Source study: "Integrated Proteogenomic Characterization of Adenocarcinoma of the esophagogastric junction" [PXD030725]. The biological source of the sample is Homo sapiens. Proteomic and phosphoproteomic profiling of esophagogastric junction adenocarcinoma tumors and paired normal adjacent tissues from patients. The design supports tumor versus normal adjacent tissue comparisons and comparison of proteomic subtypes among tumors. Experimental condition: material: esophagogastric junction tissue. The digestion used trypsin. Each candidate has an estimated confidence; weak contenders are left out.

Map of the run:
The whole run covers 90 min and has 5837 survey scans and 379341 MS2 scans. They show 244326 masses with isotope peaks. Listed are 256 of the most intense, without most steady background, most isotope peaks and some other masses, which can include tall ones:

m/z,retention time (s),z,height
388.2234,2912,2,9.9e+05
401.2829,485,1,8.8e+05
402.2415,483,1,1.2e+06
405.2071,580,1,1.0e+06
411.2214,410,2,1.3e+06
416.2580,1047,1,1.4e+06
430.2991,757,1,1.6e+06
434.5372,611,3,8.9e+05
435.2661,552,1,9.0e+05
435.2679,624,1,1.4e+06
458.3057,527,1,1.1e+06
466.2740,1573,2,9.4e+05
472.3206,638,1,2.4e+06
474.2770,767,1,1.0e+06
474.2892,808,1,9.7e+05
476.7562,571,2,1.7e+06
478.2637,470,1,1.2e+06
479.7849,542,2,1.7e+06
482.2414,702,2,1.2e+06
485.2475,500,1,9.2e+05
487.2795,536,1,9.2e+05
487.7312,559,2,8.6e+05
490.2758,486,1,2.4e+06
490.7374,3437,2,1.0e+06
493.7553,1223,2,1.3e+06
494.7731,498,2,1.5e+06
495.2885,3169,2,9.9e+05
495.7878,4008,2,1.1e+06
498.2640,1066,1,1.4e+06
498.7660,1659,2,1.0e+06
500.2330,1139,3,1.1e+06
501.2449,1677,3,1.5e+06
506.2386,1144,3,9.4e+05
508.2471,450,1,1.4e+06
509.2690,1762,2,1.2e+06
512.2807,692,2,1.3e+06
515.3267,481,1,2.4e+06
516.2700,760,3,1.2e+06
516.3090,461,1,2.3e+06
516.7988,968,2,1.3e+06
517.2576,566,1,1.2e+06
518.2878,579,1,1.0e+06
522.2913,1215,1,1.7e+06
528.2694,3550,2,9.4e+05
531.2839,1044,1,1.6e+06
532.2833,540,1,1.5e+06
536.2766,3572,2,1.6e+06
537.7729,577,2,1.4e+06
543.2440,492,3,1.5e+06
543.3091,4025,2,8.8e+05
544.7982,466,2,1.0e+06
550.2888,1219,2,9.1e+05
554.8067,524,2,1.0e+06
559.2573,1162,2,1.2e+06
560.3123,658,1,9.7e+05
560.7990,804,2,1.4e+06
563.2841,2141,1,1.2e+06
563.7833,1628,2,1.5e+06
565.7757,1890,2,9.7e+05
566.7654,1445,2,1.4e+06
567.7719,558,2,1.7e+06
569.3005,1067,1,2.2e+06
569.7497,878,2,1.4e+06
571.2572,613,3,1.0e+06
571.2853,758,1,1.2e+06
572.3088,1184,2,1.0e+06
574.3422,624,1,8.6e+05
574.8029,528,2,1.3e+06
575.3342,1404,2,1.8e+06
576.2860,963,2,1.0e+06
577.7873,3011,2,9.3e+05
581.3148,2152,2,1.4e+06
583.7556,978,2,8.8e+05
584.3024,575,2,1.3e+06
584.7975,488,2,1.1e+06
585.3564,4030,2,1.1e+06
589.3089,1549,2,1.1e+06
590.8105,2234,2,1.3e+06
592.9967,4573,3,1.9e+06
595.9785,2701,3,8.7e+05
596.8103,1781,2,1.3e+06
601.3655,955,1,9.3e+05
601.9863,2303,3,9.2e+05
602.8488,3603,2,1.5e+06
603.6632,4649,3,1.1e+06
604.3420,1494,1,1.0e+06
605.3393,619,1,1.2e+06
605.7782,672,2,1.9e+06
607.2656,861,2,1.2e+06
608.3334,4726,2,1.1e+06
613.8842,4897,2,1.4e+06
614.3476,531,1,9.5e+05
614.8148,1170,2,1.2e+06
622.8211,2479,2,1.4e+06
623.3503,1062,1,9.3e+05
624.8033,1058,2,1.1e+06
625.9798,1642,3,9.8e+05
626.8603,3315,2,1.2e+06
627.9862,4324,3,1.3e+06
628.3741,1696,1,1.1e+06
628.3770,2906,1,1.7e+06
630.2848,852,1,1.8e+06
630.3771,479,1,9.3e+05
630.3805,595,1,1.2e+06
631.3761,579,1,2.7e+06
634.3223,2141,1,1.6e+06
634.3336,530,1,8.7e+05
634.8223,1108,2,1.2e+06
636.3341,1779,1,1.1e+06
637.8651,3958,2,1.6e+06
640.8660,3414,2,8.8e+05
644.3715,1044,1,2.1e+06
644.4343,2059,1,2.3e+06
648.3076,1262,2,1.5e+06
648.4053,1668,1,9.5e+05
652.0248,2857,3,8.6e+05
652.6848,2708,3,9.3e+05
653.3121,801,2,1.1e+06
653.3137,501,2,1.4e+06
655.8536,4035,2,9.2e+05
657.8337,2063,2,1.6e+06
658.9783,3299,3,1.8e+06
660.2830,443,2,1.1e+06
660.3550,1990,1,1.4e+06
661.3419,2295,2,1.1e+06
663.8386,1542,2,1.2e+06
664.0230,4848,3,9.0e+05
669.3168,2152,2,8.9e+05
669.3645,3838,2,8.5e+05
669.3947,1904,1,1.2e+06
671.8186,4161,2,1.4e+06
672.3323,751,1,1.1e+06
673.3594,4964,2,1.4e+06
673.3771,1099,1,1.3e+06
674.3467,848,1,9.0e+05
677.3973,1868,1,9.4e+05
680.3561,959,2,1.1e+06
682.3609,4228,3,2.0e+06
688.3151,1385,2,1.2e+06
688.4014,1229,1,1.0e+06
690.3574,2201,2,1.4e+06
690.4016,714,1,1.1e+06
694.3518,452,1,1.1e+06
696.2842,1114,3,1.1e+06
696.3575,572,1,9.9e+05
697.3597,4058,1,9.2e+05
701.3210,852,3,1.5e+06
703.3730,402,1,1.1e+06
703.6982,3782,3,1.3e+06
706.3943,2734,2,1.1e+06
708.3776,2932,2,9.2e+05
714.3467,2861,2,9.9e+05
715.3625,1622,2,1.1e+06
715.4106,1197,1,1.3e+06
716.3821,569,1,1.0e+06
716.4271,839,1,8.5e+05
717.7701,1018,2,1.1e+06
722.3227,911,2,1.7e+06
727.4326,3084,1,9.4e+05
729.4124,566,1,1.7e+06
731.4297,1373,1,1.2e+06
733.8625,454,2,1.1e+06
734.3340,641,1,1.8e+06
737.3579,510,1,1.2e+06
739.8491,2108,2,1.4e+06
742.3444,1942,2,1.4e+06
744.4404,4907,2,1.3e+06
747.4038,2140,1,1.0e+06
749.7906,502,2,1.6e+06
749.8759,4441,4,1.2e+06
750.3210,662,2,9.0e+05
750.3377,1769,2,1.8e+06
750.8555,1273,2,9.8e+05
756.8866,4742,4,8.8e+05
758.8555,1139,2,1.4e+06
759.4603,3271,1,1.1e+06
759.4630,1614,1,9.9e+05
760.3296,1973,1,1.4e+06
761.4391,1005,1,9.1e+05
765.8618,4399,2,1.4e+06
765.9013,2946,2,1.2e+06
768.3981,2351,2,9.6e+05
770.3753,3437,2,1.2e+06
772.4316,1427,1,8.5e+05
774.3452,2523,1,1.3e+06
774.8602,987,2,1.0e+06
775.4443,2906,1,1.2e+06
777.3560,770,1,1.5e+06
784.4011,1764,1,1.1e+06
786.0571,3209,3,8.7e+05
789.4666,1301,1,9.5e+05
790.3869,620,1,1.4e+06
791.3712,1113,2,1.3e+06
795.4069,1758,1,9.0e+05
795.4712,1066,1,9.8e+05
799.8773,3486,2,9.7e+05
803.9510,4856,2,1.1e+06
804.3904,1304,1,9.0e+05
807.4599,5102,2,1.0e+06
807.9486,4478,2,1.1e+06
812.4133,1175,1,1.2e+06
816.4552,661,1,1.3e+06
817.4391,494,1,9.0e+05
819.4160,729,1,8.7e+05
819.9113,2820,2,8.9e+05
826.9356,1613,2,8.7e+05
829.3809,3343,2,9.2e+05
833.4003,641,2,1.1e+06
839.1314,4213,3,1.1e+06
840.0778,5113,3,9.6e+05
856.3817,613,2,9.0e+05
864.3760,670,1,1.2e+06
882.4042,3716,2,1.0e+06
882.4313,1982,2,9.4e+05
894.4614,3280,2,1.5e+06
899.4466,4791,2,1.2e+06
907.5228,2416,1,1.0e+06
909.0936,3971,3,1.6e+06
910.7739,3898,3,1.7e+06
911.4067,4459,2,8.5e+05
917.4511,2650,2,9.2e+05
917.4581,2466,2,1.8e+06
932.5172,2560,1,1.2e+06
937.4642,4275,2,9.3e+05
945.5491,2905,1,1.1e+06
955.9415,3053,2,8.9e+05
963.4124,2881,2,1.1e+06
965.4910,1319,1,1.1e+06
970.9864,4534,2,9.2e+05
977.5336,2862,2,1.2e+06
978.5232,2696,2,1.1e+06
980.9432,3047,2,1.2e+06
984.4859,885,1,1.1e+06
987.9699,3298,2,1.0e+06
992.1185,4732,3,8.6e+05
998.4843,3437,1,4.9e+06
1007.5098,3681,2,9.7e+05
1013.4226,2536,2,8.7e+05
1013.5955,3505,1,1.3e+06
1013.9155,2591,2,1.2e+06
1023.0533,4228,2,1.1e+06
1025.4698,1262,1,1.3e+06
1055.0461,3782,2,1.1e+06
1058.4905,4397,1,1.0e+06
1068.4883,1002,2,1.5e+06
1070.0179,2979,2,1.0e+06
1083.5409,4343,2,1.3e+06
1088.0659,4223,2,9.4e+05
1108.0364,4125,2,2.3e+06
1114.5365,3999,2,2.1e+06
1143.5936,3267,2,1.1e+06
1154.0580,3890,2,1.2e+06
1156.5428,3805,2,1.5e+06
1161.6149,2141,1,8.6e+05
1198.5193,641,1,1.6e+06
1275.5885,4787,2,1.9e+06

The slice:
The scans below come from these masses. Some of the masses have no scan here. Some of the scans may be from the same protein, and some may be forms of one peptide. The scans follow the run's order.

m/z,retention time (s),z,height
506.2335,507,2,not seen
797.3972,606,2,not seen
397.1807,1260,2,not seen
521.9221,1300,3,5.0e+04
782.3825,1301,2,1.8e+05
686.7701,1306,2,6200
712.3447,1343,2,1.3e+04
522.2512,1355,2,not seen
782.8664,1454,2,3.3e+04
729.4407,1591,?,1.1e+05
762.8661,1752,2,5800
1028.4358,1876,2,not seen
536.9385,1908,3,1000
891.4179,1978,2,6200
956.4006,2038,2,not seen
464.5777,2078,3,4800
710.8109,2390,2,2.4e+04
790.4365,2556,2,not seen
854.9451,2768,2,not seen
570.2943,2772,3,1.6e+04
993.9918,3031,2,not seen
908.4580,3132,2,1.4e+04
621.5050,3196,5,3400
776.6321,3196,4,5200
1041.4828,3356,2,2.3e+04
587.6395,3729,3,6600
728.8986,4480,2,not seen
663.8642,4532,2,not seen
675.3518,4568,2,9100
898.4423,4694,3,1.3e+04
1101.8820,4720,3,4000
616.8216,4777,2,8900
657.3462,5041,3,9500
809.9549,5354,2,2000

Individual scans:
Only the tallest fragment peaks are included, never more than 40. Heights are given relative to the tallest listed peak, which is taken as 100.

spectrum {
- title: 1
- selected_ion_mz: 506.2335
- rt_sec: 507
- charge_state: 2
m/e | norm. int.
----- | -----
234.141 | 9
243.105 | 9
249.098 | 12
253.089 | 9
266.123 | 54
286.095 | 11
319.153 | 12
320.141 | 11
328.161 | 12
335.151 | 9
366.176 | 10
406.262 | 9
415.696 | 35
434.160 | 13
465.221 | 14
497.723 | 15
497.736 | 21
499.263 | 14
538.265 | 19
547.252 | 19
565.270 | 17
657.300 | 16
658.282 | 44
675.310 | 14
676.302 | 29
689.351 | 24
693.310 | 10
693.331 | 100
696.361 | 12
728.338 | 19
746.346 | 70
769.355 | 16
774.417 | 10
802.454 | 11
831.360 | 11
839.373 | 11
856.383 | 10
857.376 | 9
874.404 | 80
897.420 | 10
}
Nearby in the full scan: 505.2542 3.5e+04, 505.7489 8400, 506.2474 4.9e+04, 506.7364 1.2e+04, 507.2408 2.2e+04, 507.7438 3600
Ion assignments:
| m/z | ion |
|---|---|
| 693.331 | b6 |
| 874.404 | y7 |
| 746.346 | y6 |
| 266.123 | b2 |
| 658.282 | y5-NH3 |
| 415.696 | b7++ |
| 676.302 | b6-NH3 |
| 547.252 | y4 |
| 728.338 | y6-H2O |
| 657.300 | y5-H2O |
| 497.723 | p-NH3++ |
| 675.310 | y5 |
| 465.221 | b4 |
| 434.160 | y3 |
| 319.153 | b3-H2O |
| 328.161 | internal QAQ |
| 249.098 | b2-NH3 |
| 320.141 | b3-NH3 |
| 856.383 | y7-H2O |
| 366.176 | internal IDH |
| 857.376 | y7-NH3 |
Peptide call: HQAQIDHY
Confidence: confident
Source protein: Reticulon-4 (RTN4, Q9NQC3)

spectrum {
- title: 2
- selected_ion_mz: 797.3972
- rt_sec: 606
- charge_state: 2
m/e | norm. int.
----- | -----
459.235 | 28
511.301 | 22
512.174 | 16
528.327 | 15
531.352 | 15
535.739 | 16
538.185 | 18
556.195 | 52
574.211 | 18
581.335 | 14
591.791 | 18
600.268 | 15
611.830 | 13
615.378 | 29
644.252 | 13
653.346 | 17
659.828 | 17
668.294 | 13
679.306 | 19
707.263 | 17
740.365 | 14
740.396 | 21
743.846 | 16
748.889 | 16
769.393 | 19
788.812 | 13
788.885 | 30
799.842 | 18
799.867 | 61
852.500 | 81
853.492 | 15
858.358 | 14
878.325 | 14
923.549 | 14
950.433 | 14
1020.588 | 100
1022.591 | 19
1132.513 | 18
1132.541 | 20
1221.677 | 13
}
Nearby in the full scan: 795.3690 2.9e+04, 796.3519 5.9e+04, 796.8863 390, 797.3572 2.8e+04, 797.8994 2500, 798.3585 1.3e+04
Ion assignments:
| m/z | ion |
|---|---|
| 1020.588 | y9 |
| 852.500 | y7 |
| 556.195 | b5-H2O |
| 788.885 | p-NH3++ |
| 511.301 | y4-NH3 |
| 574.211 | b5 |
| 528.327 | y4 |
| 923.549 | y8 |
| 1221.677 | y11 |
Peptide call: DEQSNPAPQVQKPR
Confidence: probable
Source protein: Phosphatidylinositol 4,5-bisphosphate 3-kinase catalytic subunit delta isoform (PIK3CD, O00329)

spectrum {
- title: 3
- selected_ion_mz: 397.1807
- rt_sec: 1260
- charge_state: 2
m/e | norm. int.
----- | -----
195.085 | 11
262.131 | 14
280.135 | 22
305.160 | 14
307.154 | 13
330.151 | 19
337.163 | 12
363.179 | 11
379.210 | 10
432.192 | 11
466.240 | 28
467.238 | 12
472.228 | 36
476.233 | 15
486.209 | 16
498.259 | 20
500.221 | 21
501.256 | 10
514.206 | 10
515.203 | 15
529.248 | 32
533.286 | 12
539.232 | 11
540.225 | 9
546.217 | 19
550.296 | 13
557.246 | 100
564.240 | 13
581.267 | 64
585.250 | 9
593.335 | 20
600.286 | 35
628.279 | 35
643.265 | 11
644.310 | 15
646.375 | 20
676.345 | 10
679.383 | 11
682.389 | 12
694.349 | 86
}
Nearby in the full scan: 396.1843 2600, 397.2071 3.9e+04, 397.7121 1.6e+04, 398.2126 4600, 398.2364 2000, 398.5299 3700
Ion assignments: -
Peptide call: unknown

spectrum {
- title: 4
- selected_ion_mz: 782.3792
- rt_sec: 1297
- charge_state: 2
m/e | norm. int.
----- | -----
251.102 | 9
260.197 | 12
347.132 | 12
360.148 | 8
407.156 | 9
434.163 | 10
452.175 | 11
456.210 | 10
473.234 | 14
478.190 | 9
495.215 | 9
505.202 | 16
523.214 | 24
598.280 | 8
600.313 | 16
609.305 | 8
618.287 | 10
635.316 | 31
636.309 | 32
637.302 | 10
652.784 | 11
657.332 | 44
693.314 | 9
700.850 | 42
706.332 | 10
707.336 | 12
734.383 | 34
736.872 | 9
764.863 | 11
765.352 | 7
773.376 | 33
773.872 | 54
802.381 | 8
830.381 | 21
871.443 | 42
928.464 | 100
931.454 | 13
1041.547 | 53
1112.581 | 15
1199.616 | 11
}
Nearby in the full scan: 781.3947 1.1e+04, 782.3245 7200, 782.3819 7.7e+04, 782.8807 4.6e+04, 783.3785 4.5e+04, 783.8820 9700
Ion assignments:
| m/z | ion |
|---|---|
| 928.464 | y8 |
| 773.872 | p-NH3++ |
| 1041.547 | y9 |
| 657.332 | y12++ |
| 871.443 | y7 |
| 700.850 | y13++ |
| 734.383 | y6 |
| 773.376 | p-H2O++ |
| 635.316 | y5 |
| 523.214 | b5 |
| 830.381 | b8 |
| 505.202 | b5-H2O |
| 600.313 | y11++ |
| 1112.581 | y10 |
| 260.197 | y2 |
| 347.132 | b3-H2O |
| 1199.616 | y11 |
| 652.784 | b12++ |
| 452.175 | b4 |
| 618.287 | b6-H2O |
| 434.163 | b4-H2O |
| 495.215 | a5 |
| 251.102 | b2 |
| 693.314 | b7 |
| 360.148 | internal SNSA |
| 802.381 | a8 |
Peptide call: YSNSALGHVNC(+57.02)TIK
Confidence: confident
Source protein: Reticulon-4 (RTN4, Q9NQC3)

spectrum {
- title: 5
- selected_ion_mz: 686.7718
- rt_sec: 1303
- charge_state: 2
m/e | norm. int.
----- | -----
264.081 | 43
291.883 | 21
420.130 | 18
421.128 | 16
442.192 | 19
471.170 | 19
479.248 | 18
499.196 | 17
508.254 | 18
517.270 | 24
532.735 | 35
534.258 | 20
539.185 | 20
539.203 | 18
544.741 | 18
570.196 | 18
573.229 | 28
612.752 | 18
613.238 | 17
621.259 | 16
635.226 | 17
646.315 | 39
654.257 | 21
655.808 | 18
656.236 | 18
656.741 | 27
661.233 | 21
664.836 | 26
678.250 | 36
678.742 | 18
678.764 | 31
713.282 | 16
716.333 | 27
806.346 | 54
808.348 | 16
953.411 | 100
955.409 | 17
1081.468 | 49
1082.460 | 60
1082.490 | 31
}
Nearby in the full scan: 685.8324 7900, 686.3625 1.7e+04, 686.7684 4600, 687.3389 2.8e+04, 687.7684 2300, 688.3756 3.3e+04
Ion assignments:
| m/z | ion |
|---|---|
| 953.411 | y8 |
| 806.346 | y7 |
| 1081.468 | y9 |
| 264.081 | a2 |
| 646.315 | y6 |
| 678.250 | p-NH3++ |
| 517.270 | y5 |
| 420.130 | b3 |
| 621.259 | y10++ |
Peptide call: MC(+57.02)QFC(+57.02)EEAAAR
Confidence: confident
Source protein: Phosphatidylinositol 4,5-bisphosphate 3-kinase catalytic subunit delta isoform (PIK3CD, O00329)

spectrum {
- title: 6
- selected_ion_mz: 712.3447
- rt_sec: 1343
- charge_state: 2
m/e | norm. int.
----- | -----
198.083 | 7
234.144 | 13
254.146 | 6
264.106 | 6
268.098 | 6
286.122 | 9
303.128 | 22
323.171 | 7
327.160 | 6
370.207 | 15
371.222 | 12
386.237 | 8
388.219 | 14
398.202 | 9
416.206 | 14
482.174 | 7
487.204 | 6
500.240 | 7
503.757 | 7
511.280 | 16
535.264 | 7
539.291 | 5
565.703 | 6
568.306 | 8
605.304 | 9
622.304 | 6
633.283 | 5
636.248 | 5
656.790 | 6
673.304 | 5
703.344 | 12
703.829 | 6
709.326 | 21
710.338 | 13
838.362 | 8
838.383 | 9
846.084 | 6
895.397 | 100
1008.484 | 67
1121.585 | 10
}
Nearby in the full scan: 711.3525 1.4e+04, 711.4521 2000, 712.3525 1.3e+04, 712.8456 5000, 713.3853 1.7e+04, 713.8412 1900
Ion assignments:
| m/z | ion |
|---|---|
| 895.397 | y9 |
| 1008.484 | y10 |
| 303.128 | b4 |
| 709.326 | y7 |
| 511.280 | b6-H2O |
| 416.206 | b5 |
| 388.219 | a5 |
| 234.144 | y2 |
| 703.344 | p-H2O++ |
| 1121.585 | y11 |
| 838.383 | y8 |
| 398.202 | b5-H2O |
| 568.306 | b7-H2O |
| 535.264 | y5 |
| 622.304 | y6 |
| 703.829 | p-NH3++ |
Peptide call: SAGSILGESSTEASK
Confidence: confident
Source protein: Transcription factor RelB (RELB, Q01201)

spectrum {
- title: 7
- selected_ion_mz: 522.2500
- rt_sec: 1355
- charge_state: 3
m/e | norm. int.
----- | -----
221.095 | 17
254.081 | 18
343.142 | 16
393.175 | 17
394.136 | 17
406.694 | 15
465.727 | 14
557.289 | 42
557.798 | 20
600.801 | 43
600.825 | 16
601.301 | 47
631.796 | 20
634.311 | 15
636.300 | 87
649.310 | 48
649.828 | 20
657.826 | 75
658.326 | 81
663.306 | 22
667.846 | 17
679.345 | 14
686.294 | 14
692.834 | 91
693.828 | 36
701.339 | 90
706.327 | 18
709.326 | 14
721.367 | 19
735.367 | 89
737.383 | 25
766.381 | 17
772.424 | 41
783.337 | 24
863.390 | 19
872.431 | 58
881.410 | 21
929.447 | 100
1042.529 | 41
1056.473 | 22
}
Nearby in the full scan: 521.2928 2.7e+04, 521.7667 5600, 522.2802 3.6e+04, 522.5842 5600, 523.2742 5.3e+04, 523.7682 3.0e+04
Relative to scan 4, the neutral mass is about 0.98 Da heavier. Shifted by that mass, divided by the ion's charge: scan 4's y6 to 735.367, y7 to 872.431, y9 to 1042.529, y11++ to 600.801, y12++ to 657.826.
Ion assignments:
| m/z | ion |
|---|---|
| 929.447 | b9 |
| 692.834 | y13-NH3++ |
| 701.339 | y13++ |
| 735.367 | y6 |
| 636.300 | b6 |
| 658.326 | y12++ 13C |
| 657.826 | y12++ |
| 872.431 | y7 |
| 649.310 | y12-NH3++ |
| 601.301 | y11++ 13C |
| 600.801 | y11++ |
| 557.289 | y10++ |
| 1042.529 | y9 |
| 406.694 | b8-H2O++ |
Peptide call: YSNSALGHVN(+0.98)C(+57.02)TIK
Confidence: probable
Source protein: Reticulon-4 (RTN4, Q9NQC3)

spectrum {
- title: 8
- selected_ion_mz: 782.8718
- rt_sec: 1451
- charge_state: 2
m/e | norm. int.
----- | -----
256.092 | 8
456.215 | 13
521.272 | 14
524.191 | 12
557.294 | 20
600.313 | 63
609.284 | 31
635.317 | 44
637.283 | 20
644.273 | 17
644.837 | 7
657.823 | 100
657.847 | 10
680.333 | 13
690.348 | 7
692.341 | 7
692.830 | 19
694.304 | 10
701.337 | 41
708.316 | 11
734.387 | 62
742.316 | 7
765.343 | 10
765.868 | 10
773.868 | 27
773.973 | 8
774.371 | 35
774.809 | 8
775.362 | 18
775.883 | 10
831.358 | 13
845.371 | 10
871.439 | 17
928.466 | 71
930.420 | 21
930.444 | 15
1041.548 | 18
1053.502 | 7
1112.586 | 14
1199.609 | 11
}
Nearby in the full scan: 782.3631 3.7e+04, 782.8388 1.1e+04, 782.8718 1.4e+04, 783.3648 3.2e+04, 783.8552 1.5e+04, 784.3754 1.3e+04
Against scan 4, this peptide measures about 0.99 Da heavier. Shared peaks include scan 4's y5, y6, y7, y8, y9, y10, y11 and y11++. Shifted by that mass, divided by the ion's charge: scan 4's b5 to 524.191, b7 to 694.304, b8 to 831.358, y12++ to 657.823, y13++ to 701.337.
Ion assignments:
| m/z | ion |
|---|---|
| 657.823 | y12++ |
| 928.466 | y8 |
| 600.313 | y11++ |
| 734.387 | y6 |
| 635.317 | y5 |
| 701.337 | y13++ |
| 774.371 | p-NH3++ |
| 609.284 | a6 |
| 773.868 | p-H2O++ |
| 930.420 | b9 |
| 637.283 | b6 |
| 692.830 | y13-NH3++ |
| 1041.548 | y9 |
| 871.439 | y7 |
| 644.273 | b12-H2O++ |
| 1112.586 | y10 |
| 521.272 | y4 |
| 831.358 | b8 |
| 524.191 | b5 |
| 1199.609 | y11 |
| 694.304 | b7 |
| 692.341 | y13-H2O++ |
Peptide call: YSN(+0.98)SALGHVNC(+57.02)TIK
Confidence: confident
Source protein: Reticulon-4 (RTN4, Q9NQC3)

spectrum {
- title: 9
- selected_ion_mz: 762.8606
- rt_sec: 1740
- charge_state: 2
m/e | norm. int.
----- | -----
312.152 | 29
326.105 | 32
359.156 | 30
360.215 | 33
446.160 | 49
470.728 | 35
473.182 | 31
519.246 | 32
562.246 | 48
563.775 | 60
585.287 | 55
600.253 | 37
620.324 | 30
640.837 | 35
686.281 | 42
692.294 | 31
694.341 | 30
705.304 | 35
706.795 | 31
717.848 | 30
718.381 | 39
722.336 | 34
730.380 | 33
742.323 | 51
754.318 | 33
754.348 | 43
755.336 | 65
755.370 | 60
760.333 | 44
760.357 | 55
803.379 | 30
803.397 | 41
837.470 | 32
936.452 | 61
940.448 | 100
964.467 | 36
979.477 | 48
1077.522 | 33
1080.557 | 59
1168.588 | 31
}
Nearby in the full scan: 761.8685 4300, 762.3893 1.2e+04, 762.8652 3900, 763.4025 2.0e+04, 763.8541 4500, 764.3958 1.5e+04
Ion assignments:
| m/z | ion |
|---|---|
| 940.448 | y8 |
| 585.287 | b5 |
| 562.246 | y5 |
| 754.348 | p-NH3++ |
| 803.397 | y7 |
| 470.728 | y8++ |
| 640.837 | y11++ |
| 722.336 | b6 |
| 1077.522 | b9 |
Peptide call: DEINLHQLNDEGK
Confidence: probable
Source protein: Protein prune homolog 2 (PRUNE2, Q8WUY3)

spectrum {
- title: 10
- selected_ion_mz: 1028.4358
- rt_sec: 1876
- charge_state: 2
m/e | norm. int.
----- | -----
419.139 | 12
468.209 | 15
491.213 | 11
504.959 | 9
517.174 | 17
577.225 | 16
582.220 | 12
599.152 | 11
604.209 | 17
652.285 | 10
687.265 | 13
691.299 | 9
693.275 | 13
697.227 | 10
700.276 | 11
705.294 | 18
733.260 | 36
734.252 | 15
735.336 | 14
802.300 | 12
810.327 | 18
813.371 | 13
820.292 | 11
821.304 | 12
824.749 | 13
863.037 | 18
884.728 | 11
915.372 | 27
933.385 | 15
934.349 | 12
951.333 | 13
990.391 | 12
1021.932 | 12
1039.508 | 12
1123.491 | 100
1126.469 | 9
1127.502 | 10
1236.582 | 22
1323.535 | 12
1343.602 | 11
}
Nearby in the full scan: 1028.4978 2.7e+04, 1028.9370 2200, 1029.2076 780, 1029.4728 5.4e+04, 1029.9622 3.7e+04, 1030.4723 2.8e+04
Ion assignments:
| m/z | ion |
|---|---|
| 1123.491 | y9 |
| 733.260 | b7 |
| 915.372 | b9-H2O |
| 1236.582 | y10 |
| 604.209 | b6 |
| 933.385 | b9 |
| 802.300 | b8-H2O |
| 820.292 | b8 |
| 491.213 | internal PEYT |
Peptide call: DSGQESESIPEYTAEEER
Confidence: possible
Source protein: Protein prune homolog 2 (PRUNE2, Q8WUY3), if the peptide is right

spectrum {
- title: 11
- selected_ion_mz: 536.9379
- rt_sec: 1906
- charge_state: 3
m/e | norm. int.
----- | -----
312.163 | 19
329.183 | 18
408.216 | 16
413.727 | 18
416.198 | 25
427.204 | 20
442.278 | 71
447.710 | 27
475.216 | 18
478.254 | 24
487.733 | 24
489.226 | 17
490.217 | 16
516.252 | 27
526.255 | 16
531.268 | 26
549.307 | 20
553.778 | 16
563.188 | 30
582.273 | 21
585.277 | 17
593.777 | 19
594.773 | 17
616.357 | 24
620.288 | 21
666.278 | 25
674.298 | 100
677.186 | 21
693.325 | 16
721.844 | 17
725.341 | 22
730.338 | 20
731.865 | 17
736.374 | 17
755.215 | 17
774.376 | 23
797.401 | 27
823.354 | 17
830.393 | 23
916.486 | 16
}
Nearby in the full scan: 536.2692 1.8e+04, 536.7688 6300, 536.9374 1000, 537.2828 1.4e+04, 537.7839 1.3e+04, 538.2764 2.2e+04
Ion assignments:
| m/z | ion |
|---|---|
| 516.252 | y9++ |
| 531.268 | p-NH3+++ |
| 616.357 | y6 |
| 830.393 | b7 |
| 582.273 | b10++ |
| 731.865 | b13++ |
| 736.374 | y13++ |
| 553.778 | b9++ |
| 693.325 | b6 |
| 916.486 | y8 |
Peptide call: HQAQIDHYLGLAN(+0.98)K
Confidence: likely
Source protein: Reticulon-4 (RTN4, Q9NQC3), if the peptide is right

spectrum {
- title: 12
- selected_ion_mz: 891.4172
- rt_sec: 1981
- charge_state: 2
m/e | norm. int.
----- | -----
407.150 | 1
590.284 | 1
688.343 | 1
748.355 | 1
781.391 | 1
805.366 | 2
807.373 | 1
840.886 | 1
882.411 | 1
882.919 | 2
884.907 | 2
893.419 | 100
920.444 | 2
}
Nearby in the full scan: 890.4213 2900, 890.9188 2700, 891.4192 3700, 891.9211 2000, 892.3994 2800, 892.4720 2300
Ion assignments:
| m/z | ion |
|---|---|
| 920.444 | y9 |
| 882.919 | p-NH3++ |
| 882.411 | p-H2O++ |
| 407.150 | b3 |
| 590.284 | y5 |
| 688.343 | y14++ |
Peptide call: QDYLN(+0.98)GAVSGSVQATDR
Confidence: possible
Source protein: Ubiquitin-conjugating enzyme E2 Q1 (UBE2Q1, Q7Z7E8), if the peptide is right

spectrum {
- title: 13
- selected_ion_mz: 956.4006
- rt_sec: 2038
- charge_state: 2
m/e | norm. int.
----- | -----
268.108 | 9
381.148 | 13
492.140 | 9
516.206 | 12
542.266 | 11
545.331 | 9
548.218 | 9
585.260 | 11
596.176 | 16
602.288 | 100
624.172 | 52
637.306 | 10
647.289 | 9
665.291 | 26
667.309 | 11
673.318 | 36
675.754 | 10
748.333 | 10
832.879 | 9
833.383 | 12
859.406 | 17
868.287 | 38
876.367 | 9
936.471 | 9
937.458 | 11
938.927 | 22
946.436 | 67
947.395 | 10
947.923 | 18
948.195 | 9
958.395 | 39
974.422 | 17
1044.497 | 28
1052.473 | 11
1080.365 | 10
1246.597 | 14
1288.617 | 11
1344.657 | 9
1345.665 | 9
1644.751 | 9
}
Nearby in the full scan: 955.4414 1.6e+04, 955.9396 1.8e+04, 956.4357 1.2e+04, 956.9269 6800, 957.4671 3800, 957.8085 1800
Ion assignments:
| m/z | ion |
|---|---|
| 624.172 | b5 |
| 868.287 | b7 |
| 1044.497 | y10 |
| 596.176 | a5 |
| 1288.617 | y12 |
| 585.260 | internal PFPDGA |
| 947.395 | p-H2O++ |
| 1080.365 | b9 |
Peptide call: C(+57.02)SSC(+57.02)EPFPDGATNNLSR
Confidence: probable
Source protein: B-cell lymphoma/leukemia 10 (BCL10, O95999)

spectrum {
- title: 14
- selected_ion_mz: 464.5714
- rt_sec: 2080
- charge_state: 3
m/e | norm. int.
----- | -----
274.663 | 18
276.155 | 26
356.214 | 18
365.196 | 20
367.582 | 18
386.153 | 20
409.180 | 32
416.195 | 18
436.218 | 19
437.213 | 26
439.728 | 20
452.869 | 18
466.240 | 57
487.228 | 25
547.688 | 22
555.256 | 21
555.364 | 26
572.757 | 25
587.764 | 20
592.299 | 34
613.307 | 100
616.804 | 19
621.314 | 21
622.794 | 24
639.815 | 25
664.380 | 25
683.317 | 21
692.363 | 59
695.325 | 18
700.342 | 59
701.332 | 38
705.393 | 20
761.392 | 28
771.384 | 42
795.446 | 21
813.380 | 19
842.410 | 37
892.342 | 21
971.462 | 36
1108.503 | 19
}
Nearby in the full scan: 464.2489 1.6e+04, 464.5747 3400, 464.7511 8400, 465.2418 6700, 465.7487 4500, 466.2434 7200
Ion assignments:
| m/z | ion |
|---|---|
| 613.307 | y4 |
| 700.342 | y5 |
| 692.363 | b7 |
| 466.240 | y3 |
| 771.384 | y6 |
| 842.410 | y7 |
| 971.462 | y8 |
| 409.180 | internal HEAA |
| 761.392 | b8-H2O |
| 437.213 | internal GLHE |
| 639.815 | y11++ |
| 664.380 | a7 |
| 683.317 | y5-NH3 |
| 1108.503 | y9 |
Peptide call: LGLHEAASFYQR
Confidence: confident
Source protein: Transmembrane protein 33 (TMEM33, P57088)

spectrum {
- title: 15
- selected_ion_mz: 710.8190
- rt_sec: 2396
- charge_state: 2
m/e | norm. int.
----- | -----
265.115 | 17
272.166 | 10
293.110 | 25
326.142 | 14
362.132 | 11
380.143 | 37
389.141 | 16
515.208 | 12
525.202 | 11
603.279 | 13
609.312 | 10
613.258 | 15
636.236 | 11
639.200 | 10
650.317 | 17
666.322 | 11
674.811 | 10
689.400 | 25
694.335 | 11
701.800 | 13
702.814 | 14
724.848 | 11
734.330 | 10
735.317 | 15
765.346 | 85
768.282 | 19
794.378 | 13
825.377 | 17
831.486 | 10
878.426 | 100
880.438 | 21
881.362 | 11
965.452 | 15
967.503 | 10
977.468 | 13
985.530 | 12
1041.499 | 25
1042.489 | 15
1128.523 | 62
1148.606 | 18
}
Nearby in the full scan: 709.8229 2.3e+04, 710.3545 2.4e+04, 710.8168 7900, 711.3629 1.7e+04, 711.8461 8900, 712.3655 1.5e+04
Ion assignments:
| m/z | ion |
|---|---|
| 878.426 | y7 |
| 765.346 | y6 |
| 1128.523 | y9 |
| 380.143 | b3 |
| 293.110 | b2 |
| 1041.499 | y8 |
| 265.115 | a2 |
| 650.317 | y5 |
| 701.800 | p-H2O++ |
| 362.132 | b3-H2O |
| 525.202 | b4-H2O |
Peptide call: YESYLDC(+57.02)ELTK
Confidence: confident
Source protein: Phosphatidylinositol 4,5-bisphosphate 3-kinase catalytic subunit delta isoform (PIK3CD, O00329)

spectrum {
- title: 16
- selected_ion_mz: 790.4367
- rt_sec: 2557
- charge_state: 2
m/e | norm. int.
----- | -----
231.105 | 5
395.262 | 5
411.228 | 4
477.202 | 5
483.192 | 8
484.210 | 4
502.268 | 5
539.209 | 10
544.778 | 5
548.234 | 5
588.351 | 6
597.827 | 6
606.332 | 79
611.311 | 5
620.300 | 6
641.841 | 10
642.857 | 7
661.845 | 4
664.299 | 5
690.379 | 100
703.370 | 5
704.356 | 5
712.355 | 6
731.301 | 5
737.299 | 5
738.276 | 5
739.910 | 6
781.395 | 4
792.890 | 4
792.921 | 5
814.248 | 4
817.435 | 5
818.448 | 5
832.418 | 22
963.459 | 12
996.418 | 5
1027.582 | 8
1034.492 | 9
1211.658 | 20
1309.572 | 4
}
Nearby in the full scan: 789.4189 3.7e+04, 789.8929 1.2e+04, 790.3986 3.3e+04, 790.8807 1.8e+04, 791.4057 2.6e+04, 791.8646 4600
Ion assignments:
| m/z | ion |
|---|---|
| 690.379 | y15++ |
| 606.332 | y13++ |
| 1211.658 | y13 |
| 641.841 | y14++ |
| 1027.582 | y11 |
| 597.827 | y13-NH3++ |
| 739.910 | y16++ |
| 817.435 | y9 |
Peptide call: TVPAPSPLSAAAVSPSK
Confidence: probable
Source protein: Reticulon-4 (RTN4, Q9NQC3)

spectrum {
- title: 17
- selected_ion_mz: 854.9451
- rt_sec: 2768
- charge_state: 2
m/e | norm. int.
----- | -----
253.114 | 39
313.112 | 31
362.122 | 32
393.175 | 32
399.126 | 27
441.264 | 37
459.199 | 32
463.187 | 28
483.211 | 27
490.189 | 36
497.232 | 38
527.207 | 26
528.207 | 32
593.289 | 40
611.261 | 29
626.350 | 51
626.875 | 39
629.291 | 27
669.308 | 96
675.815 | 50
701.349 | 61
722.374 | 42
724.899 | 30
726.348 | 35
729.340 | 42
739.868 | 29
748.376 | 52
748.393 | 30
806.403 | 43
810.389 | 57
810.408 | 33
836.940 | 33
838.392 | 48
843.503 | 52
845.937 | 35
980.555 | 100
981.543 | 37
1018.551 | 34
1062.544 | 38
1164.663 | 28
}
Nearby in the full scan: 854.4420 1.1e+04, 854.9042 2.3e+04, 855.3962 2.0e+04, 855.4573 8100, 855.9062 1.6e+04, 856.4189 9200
Ion assignments:
| m/z | ion |
|---|---|
| 980.555 | y8 |
| 701.349 | a7 |
| 843.503 | y7 |
| 626.350 | y11++ |
| 729.340 | b7 |
| 845.937 | p-H2O++ |
| 1164.663 | y10 |
| 527.207 | b5-H2O |
Peptide call: VDQDSALHNDLQILK
Confidence: probable
Source protein: Ubiquitin-conjugating enzyme E2 Q1 (UBE2Q1, Q7Z7E8)

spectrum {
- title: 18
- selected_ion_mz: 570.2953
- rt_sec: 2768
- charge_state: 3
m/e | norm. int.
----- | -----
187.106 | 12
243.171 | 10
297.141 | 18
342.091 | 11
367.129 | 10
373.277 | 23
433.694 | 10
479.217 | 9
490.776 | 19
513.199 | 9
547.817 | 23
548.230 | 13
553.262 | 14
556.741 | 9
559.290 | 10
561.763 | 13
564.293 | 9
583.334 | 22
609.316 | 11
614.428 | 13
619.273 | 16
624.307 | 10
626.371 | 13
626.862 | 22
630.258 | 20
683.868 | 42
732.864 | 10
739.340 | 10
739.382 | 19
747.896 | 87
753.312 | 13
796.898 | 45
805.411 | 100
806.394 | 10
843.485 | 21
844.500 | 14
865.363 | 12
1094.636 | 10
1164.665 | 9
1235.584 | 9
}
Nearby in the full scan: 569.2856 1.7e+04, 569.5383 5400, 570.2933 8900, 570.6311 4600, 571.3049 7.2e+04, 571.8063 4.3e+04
Ion assignments:
| m/z | ion |
|---|---|
| 805.411 | y14++ |
| 747.896 | y13++ |
| 796.898 | y14-NH3++ |
| 683.868 | y12++ |
| 373.277 | y3 |
| 843.485 | y7 |
| 490.776 | y8++ |
| 739.382 | y13-NH3++ |
| 614.428 | y5 |
| 548.230 | b10++ |
| 187.106 | a2 |
| 433.694 | b8++ |
| 243.171 | y2-NH3 |
| 564.293 | p-H2O+++ |
| 1164.665 | y10 |
Peptide call: VDQDSALHNDLQILK
Confidence: confident
Source protein: Ubiquitin-conjugating enzyme E2 Q1 (UBE2Q1, Q7Z7E8)

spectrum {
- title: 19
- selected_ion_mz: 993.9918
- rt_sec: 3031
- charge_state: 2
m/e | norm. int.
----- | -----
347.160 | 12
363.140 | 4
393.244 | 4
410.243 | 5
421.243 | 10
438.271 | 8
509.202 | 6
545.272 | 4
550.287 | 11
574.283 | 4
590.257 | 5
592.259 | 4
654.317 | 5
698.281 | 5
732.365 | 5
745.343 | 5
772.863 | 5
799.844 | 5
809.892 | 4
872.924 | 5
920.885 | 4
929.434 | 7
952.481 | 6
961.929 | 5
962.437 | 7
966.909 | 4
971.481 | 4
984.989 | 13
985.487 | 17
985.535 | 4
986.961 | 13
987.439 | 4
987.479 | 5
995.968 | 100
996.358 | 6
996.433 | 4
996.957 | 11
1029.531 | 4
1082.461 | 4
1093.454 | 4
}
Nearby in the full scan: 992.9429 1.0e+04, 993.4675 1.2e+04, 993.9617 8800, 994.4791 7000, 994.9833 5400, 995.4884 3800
Ion assignments: -
Peptide call: none found

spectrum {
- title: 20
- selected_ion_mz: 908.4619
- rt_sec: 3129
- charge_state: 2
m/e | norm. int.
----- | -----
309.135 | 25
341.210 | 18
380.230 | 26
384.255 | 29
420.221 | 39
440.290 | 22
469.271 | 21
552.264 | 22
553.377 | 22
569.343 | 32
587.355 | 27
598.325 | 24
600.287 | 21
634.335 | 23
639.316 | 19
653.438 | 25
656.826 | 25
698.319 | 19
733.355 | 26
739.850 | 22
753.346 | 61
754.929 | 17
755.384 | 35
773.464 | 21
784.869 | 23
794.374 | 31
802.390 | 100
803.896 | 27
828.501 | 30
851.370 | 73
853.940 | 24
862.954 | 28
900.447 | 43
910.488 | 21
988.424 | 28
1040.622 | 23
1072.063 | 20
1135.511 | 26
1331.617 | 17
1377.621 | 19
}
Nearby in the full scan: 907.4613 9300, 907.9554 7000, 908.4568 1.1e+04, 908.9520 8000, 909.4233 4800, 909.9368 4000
Ion assignments:
| m/z | ion |
|---|---|
| 802.390 | y14++ |
| 851.370 | y7 |
| 420.221 | y3 |
| 755.384 | b14++ |
| 828.501 | b8 |
| 988.424 | y8 |
| 1135.511 | y9 |
| 440.290 | b4 |
Peptide call: LVVQAGLFHGNEMLC(+57.02)K
Confidence: probable
Source protein: Phosphatidylinositol 4,5-bisphosphate 3-kinase catalytic subunit delta isoform (PIK3CD, O00329)

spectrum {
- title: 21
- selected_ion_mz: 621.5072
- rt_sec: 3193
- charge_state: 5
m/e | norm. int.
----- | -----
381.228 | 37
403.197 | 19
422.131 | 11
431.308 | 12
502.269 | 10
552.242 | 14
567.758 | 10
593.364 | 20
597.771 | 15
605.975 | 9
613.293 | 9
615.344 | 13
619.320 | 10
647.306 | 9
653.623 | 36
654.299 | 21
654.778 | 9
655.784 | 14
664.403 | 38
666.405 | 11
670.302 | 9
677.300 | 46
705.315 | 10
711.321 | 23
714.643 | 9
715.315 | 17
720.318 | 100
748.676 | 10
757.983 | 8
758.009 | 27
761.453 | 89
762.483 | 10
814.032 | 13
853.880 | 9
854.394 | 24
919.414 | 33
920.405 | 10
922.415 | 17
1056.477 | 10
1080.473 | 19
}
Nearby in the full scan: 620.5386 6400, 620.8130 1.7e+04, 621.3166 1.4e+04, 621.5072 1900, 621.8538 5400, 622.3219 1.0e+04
Ion assignments:
| m/z | ion |
|---|---|
| 720.318 | b18+++ |
| 761.453 | y7 |
| 677.300 | b5 |
| 664.403 | y6 |
| 381.228 | y7++ |
| 653.623 | b16+++ |
| 919.414 | b7 |
| 758.009 | b19+++ |
| 711.321 | b11++ |
| 593.364 | y5 |
| 403.197 | internal APAY |
| 922.415 | b15++ |
| 615.344 | internal PAYAVL |
| 814.032 | b21+++ |
| 1056.477 | b8 |
| 853.880 | b14++ |
| 654.778 | b10++ |
Peptide call: FRDEELEHHDIGLDHDAELAPAYAVLK
Confidence: confident
Source protein: NADPH-dependent 3-demethoxyubiquinone 3-hydroxylase, mitochondrial (COQ7, Q99807)

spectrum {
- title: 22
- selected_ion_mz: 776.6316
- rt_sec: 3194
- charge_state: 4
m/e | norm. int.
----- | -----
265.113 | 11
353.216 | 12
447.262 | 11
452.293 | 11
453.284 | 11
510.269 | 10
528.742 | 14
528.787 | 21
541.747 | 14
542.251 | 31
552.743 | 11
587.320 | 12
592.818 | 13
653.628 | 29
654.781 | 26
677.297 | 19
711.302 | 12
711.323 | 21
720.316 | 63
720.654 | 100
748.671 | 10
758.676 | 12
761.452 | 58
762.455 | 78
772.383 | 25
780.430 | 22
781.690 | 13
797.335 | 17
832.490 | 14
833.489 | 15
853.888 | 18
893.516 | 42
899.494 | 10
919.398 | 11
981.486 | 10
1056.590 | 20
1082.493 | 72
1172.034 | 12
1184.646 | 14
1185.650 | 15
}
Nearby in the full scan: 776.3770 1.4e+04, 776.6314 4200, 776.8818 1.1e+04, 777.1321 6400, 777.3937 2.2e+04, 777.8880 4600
The same neutral mass as scan 21, at another charge and at about the same time. Shared peaks include scan 21's b10++, b11++, b14++, b16+++, b18+++ and y7.
Ion assignments:
| m/z | ion |
|---|---|
| 720.654 | b18+++ 13C |
| 720.316 | b18+++ |
| 761.452 | y7 |
| 653.628 | b16+++ |
| 654.781 | b10++ |
| 711.323 | b11++ |
| 853.888 | b14++ |
| 528.742 | b8++ |
| 832.490 | y8 |
| 781.690 | b20+++ |
| 1172.034 | b20++ |
| 353.216 | internal LAPA |
| 447.262 | internal YAVL |
Peptide call: FRDEELEHHDIGLDHDAELAPAYAVLK
Confidence: probable
Source protein: NADPH-dependent 3-demethoxyubiquinone 3-hydroxylase, mitochondrial (COQ7, Q99807)

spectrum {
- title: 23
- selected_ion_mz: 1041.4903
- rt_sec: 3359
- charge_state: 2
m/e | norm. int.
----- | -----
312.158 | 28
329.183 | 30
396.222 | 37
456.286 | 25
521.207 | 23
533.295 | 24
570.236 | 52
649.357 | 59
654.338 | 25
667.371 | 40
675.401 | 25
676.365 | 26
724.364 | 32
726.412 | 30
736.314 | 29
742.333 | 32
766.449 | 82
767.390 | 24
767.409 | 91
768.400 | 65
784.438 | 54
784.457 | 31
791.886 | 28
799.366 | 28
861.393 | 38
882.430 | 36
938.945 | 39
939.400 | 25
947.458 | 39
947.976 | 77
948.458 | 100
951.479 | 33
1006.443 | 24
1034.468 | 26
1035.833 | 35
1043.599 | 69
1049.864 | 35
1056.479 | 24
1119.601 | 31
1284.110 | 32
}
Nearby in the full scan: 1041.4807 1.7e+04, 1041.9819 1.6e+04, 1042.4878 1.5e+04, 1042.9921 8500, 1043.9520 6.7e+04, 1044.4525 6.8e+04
Ion assignments:
| m/z | ion |
|---|---|
| 767.409 | y7 |
| 938.945 | y18-NH3++ |
| 947.458 | y18++ |
| 882.430 | y8 |
| 791.886 | y15++ |
| 799.366 | b8 |
| 533.295 | y5 |
| 1056.479 | y10 |
Peptide call: GMPDVLGELNSSDPHGIESK
Confidence: probable
Source protein: Transcription factor RelB (RELB, Q01201)

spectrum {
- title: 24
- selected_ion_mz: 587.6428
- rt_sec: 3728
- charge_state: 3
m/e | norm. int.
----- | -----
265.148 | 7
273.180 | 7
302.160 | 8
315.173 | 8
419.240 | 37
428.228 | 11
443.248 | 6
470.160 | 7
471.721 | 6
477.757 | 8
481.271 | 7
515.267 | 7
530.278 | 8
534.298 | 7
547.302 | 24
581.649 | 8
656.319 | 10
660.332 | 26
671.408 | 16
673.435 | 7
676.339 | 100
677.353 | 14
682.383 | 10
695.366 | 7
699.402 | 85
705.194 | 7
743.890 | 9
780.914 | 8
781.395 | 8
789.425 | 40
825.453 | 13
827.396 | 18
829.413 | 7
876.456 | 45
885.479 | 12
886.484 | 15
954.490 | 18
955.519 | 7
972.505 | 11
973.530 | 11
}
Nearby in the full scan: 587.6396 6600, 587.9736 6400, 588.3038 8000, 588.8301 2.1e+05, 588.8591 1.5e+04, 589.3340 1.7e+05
Ion assignments:
| m/z | ion |
|---|---|
| 676.339 | y5 |
| 699.402 | b7 |
| 876.456 | y7 |
| 789.425 | y6 |
| 419.240 | y3 |
| 547.302 | y4 |
| 954.490 | b9-H2O |
| 671.408 | a7 |
| 885.479 | b8 |
| 972.505 | b9 |
| 682.383 | b7-NH3 |
| 530.278 | y4-NH3 |
| 477.757 | b9-H2O++ |
| 581.649 | p-H2O+++ |
| 534.298 | b10-H2O++ |
| 481.271 | b5-H2O |
| 443.248 | b8++ |
Peptide call: KPSSVSLWSLEQPFR
Confidence: probable
Source protein: Phosphatidylinositol 4,5-bisphosphate 3-kinase catalytic subunit delta isoform (PIK3CD, O00329)

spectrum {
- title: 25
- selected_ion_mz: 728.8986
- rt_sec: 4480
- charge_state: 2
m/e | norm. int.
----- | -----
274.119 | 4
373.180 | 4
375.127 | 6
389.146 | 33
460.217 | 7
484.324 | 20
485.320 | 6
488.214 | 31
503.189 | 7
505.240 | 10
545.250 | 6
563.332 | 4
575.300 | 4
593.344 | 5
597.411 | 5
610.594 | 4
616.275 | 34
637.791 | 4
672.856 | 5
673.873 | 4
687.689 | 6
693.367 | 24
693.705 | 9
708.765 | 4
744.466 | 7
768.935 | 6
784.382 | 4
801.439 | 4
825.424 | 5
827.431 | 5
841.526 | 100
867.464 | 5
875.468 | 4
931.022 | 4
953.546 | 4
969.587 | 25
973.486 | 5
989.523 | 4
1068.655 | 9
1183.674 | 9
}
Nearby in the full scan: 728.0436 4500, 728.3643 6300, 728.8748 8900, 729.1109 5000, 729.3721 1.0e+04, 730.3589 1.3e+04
Ion assignments:
| m/z | ion |
|---|---|
| 841.526 | y7 |
| 616.275 | b5 |
| 389.146 | b3 |
| 488.214 | b4 |
| 969.587 | y8 |
| 484.324 | y4 |
| 1183.674 | y10 |
| 1068.655 | y9 |
| 744.466 | y6 |
| 503.189 | internal C(+57.02)DVQ |
| 973.486 | b8 |
| 597.411 | y5 |
| 274.119 | b2 |
Peptide call: LC(+57.02)DVQPFLPVLR
Confidence: confident
Source protein: Phosphatidylinositol 4,5-bisphosphate 3-kinase catalytic subunit delta isoform (PIK3CD, O00329)

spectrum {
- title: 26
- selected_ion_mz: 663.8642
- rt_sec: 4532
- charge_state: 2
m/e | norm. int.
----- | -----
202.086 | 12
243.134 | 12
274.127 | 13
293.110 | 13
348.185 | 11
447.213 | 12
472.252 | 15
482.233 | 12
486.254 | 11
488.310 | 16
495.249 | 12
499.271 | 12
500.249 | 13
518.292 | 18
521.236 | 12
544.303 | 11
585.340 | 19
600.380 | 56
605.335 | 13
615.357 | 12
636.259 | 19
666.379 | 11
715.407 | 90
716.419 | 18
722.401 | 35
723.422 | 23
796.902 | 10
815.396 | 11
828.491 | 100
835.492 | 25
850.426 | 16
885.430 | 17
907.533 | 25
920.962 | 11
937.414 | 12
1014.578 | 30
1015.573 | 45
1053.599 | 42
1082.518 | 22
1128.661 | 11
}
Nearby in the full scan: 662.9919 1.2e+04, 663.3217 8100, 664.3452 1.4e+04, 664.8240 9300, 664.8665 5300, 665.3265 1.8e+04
Ion assignments:
| m/z | ion |
|---|---|
| 1053.599 | y9 |
| 722.401 | y6 |
| 835.492 | y7 |
| 518.292 | y9-H2O++ |
| 488.310 | y4 |
| 274.127 | b2 |
Peptide call: LC(+57.02)FALYAVIEK
Confidence: probable
Source protein: Phosphatidylinositol 4,5-bisphosphate 3-kinase catalytic subunit delta isoform (PIK3CD, O00329)
Probably mixed in: AELWLDGALLAR, charge 2, m/z 664.37; its peaks: b4 500.249, y6 600.380, y7 715.407, y8 828.491, y9 1014.578

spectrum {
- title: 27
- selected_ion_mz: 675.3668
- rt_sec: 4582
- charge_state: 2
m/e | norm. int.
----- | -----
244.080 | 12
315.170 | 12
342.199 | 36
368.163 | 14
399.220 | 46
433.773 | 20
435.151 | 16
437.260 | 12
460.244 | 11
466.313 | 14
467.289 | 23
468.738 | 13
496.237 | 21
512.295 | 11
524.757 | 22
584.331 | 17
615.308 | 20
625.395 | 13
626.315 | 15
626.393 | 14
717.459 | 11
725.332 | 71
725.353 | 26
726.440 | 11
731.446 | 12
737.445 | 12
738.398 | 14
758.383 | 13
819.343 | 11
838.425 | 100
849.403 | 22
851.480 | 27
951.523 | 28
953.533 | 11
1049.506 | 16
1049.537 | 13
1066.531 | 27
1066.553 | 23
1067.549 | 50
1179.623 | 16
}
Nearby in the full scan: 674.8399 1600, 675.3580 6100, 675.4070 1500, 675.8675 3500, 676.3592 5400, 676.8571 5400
Ion assignments:
| m/z | ion |
|---|---|
| 838.425 | y7 |
| 399.220 | b4 |
| 342.199 | internal LID |
| 951.523 | y8 |
| 1066.531 | y9 |
| 725.353 | y6 |
| 496.237 | y4 |
| 1049.506 | y9-NH3 |
| 1179.623 | y10 |
| 625.395 | b6 |
| 315.170 | y3-H2O |
| 726.440 | b7 |
Peptide call: GLIDILTQYDAK
Confidence: confident
Source protein: Phosphatidylinositol 5-phosphate 4-kinase type-2 gamma (PIP4K2C, Q8TBX8)

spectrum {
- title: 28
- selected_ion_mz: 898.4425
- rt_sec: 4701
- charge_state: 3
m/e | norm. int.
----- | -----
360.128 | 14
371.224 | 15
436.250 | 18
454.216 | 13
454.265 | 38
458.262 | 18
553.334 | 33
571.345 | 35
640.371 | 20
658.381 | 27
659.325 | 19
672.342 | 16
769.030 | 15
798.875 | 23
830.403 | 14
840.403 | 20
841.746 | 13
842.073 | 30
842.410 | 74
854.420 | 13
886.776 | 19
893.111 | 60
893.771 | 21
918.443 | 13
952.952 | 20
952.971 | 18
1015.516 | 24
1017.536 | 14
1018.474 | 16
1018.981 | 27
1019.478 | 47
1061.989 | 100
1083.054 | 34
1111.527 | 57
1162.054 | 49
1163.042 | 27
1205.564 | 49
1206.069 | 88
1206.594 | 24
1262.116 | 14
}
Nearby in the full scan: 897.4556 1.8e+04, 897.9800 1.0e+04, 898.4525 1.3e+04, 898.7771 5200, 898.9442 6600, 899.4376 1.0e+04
Ion assignments:
| m/z | ion |
|---|---|
| 1061.989 | y18++ |
| 1206.069 | y21++ 13C |
| 842.410 | y22+++ 13C2 |
| 1111.527 | y19++ |
| 1162.054 | y20++ |
| 1205.564 | y21++ |
| 1019.478 | y17++ 13C2 |
| 454.265 | b5-H2O |
| 571.345 | b6 |
| 553.334 | b6-H2O |
| 842.073 | y22+++ 13C |
| 1018.981 | y17++ 13C |
| 658.381 | b7 |
| 640.371 | b7-H2O |
| 952.971 | y16++ |
| 1018.474 | y17++ |
| 371.224 | b4 |
| 1262.116 | y22++ |
| 830.403 | y14-H2O++ |
| 841.746 | y22+++ |
Peptide call: VAISTVSMNLENC(+57.02)LFHSNITSDLK
Confidence: probable
Source protein: Protein prune homolog 2 (PRUNE2, Q8WUY3)

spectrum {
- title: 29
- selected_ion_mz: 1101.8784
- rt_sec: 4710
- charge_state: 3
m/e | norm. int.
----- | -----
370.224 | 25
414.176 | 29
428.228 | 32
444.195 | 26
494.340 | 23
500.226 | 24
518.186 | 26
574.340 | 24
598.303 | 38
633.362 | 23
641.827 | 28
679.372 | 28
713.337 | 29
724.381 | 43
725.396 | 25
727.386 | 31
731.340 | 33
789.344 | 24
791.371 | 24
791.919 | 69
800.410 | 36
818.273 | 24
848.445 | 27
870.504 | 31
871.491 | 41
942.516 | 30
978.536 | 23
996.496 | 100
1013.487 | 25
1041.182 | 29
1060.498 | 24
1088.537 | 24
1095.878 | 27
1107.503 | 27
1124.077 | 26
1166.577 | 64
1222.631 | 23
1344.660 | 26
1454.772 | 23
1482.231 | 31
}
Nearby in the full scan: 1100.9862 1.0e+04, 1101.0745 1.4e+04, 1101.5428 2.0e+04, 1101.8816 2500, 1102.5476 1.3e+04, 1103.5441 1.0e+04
Ion assignments:
| m/z | ion |
|---|---|
| 598.303 | b6-H2O |
| 731.340 | b7 |
| 727.386 | y17++ |
| 870.504 | y8 |
| 713.337 | b7-H2O |
| 1095.878 | p-H2O+++ |
| 1344.660 | y28++ |
| 1060.498 | b10 |
| 1222.631 | y26++ |
Peptide call: IASAC(+57.02)LDELSC(+57.02)EFLLAGAGGAGAGAAPGPHLPPR
Confidence: possible
Source protein: Ubiquitin-conjugating enzyme E2 Q1 (UBE2Q1, Q7Z7E8), if the peptide is right

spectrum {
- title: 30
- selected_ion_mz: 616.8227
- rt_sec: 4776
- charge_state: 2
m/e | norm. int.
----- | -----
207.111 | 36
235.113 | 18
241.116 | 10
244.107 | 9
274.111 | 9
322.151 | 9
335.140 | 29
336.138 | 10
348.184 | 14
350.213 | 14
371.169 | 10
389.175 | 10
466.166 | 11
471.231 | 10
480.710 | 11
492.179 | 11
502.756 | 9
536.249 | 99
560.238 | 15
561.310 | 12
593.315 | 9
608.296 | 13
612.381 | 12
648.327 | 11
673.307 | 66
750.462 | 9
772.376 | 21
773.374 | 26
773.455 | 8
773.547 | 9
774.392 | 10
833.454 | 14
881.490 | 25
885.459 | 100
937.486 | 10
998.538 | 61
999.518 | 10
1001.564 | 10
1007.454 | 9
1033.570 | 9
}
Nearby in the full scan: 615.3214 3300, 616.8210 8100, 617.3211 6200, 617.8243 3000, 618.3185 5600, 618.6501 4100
Ion assignments:
| m/z | ion |
|---|---|
| 885.459 | y7 |
| 536.249 | y4 |
| 673.307 | y5 |
| 998.538 | y8 |
| 207.111 | a2 |
| 881.490 | b8 |
| 772.376 | y6 |
| 371.169 | internal PSW |
| 322.151 | internal HPS |
Peptide call: SFIIVHPSWF
Confidence: confident
Source protein: Protein prune homolog 2 (PRUNE2, Q8WUY3)

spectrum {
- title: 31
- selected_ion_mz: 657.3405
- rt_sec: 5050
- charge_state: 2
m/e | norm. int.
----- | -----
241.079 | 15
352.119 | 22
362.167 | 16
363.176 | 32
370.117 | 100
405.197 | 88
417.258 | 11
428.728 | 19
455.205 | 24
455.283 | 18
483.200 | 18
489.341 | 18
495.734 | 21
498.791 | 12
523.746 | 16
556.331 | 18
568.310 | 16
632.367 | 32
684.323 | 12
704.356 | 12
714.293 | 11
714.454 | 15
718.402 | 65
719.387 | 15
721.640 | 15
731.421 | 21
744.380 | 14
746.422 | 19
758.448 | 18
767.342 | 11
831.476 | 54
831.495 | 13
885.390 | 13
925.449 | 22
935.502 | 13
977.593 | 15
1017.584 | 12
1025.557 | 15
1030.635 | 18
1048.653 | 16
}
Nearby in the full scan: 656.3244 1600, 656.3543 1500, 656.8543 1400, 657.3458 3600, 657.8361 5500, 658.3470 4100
Ion assignments:
| m/z | ion |
|---|---|
| 370.117 | b3 |
| 405.197 | y3 |
| 718.402 | y6 |
| 831.476 | y7 |
| 352.119 | b3-H2O |
| 483.200 | b4 |
| 241.079 | b2 |
Peptide call: (-17.03)-QEEILSILEEK
Confidence: probable
Source protein: Protein prune homolog 2 (PRUNE2, Q8WUY3)

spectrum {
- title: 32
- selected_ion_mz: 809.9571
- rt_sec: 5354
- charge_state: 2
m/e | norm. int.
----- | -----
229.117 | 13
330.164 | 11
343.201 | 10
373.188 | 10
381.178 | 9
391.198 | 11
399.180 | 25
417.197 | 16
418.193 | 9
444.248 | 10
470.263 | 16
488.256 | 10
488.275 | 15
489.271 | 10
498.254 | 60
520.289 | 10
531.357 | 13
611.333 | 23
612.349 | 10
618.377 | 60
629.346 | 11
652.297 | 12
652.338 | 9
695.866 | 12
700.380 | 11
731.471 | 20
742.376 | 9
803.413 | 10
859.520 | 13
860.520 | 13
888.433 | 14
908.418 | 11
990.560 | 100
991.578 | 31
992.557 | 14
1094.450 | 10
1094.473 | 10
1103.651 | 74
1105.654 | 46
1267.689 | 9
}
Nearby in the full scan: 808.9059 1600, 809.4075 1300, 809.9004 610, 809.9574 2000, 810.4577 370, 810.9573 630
Ion assignments:
| m/z | ion |
|---|---|
| 990.560 | y9 |
| 1103.651 | y10 |
| 618.377 | y6 |
| 498.254 | b5-H2O |
| 399.180 | b4-H2O |
| 611.333 | b6-H2O |
| 731.471 | y7 |
| 417.197 | b4 |
| 888.433 | b8 |
| 860.520 | y8 13C |
| 859.520 | y8 |
| 531.357 | y5 |
| 330.164 | b3 |
| 629.346 | b6 |
| 373.188 | internal IMQ |
| 742.376 | b7-H2O |
Peptide call: SIESVIMQISATLVK
Confidence: confident
Source protein: Ubiquitin-conjugating enzyme E2 Q1 (UBE2Q1, Q7Z7E8)

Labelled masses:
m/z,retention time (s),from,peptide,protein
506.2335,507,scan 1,HQAQIDHY,RTN4
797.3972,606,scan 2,DEQSNPAPQVQKPR,PIK3CD
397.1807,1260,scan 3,unlabelled,-
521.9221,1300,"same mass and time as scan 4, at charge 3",YSNSALGHVNC(+57.02)TIK,RTN4
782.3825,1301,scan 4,YSNSALGHVNC(+57.02)TIK,RTN4
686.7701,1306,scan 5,MC(+57.02)QFC(+57.02)EEAAAR,PIK3CD
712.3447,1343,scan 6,SAGSILGESSTEASK,RELB
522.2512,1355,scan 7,YSNSALGHVN(+0.98)C(+57.02)TIK,RTN4
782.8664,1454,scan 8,YSN(+0.98)SALGHVNC(+57.02)TIK,RTN4
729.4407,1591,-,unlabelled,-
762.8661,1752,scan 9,DEINLHQLNDEGK,PRUNE2
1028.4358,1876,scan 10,DSGQESESIPEYTAEEER (uncertain),"PRUNE2, if the peptide is right"
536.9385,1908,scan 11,HQAQIDHYLGLAN(+0.98)K (uncertain),"RTN4, if the peptide is right"
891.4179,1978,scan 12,QDYLN(+0.98)GAVSGSVQATDR (only a guess),"UBE2Q1, if the peptide is right"
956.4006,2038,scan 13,C(+57.02)SSC(+57.02)EPFPDGATNNLSR,BCL10
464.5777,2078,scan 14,LGLHEAASFYQR,TMEM33
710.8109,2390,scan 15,YESYLDC(+57.02)ELTK,PIK3CD
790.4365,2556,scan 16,TVPAPSPLSAAAVSPSK,RTN4
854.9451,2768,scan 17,VDQDSALHNDLQILK,UBE2Q1
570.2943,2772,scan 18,VDQDSALHNDLQILK,UBE2Q1
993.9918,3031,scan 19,unlabelled,-
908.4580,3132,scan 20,LVVQAGLFHGNEMLC(+57.02)K,PIK3CD
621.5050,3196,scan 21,FRDEELEHHDIGLDHDAELAPAYAVLK,COQ7
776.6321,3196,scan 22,FRDEELEHHDIGLDHDAELAPAYAVLK,COQ7
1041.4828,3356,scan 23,GMPDVLGELNSSDPHGIESK,RELB
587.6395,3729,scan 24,KPSSVSLWSLEQPFR,PIK3CD
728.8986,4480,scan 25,LC(+57.02)DVQPFLPVLR,PIK3CD
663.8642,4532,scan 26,LC(+57.02)FALYAVIEK,PIK3CD
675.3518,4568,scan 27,GLIDILTQYDAK,PIP4K2C
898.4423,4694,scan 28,VAISTVSMNLENC(+57.02)LFHSNITSDLK,PRUNE2
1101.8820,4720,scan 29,IASAC(+57.02)LDELSC(+57.02)EFLLAGAGGAGAGAAPGPHLPPR (uncertain),"UBE2Q1, if the peptide is right"
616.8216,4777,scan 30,SFIIVHPSWF,PRUNE2
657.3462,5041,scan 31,(-17.03)-QEEILSILEEK,PRUNE2
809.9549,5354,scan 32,SIESVIMQISATLVK,UBE2Q1

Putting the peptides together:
- Scans 1, 4, 7, 8 and 16: 3 peptides of Reticulon-4 (RTN4, Q9NQC3). These scans cover residues 116-132, 1091-1104 and 1158-1165 of its 1192 residues. Scan 11 may belong here too.
- Scans 2, 5, 15, 20, 24, 25 and 26: 7 peptides of Phosphatidylinositol 4,5-bisphosphate 3-kinase catalytic subunit delta isoform (PIK3CD, O00329). These scans cover residues 89-100, 143-153, 287-300, 310-324, 341-356, 390-400 and 621-631 of its 1044 residues.
- Scans 6 and 23: 2 peptides of Transcription factor RelB (RELB, Q01201). These scans cover residues 148-162 and 414-433 of its 579 residues.
- Scans 9, 28, 30 and 31: 4 peptides of Protein prune homolog 2 (PRUNE2, Q8WUY3). These scans cover residues 90-102, 188-198, 242-265 and 2995-3004 of its 3088 residues. Scan 10 may belong here too.
- Scans 17, 18 and 32: 2 peptides of Ubiquitin-conjugating enzyme E2 Q1 (UBE2Q1, Q7Z7E8). These scans cover residues 293-307 and 365-379 of its 422 residues. Scans 12 and 29 may belong here too.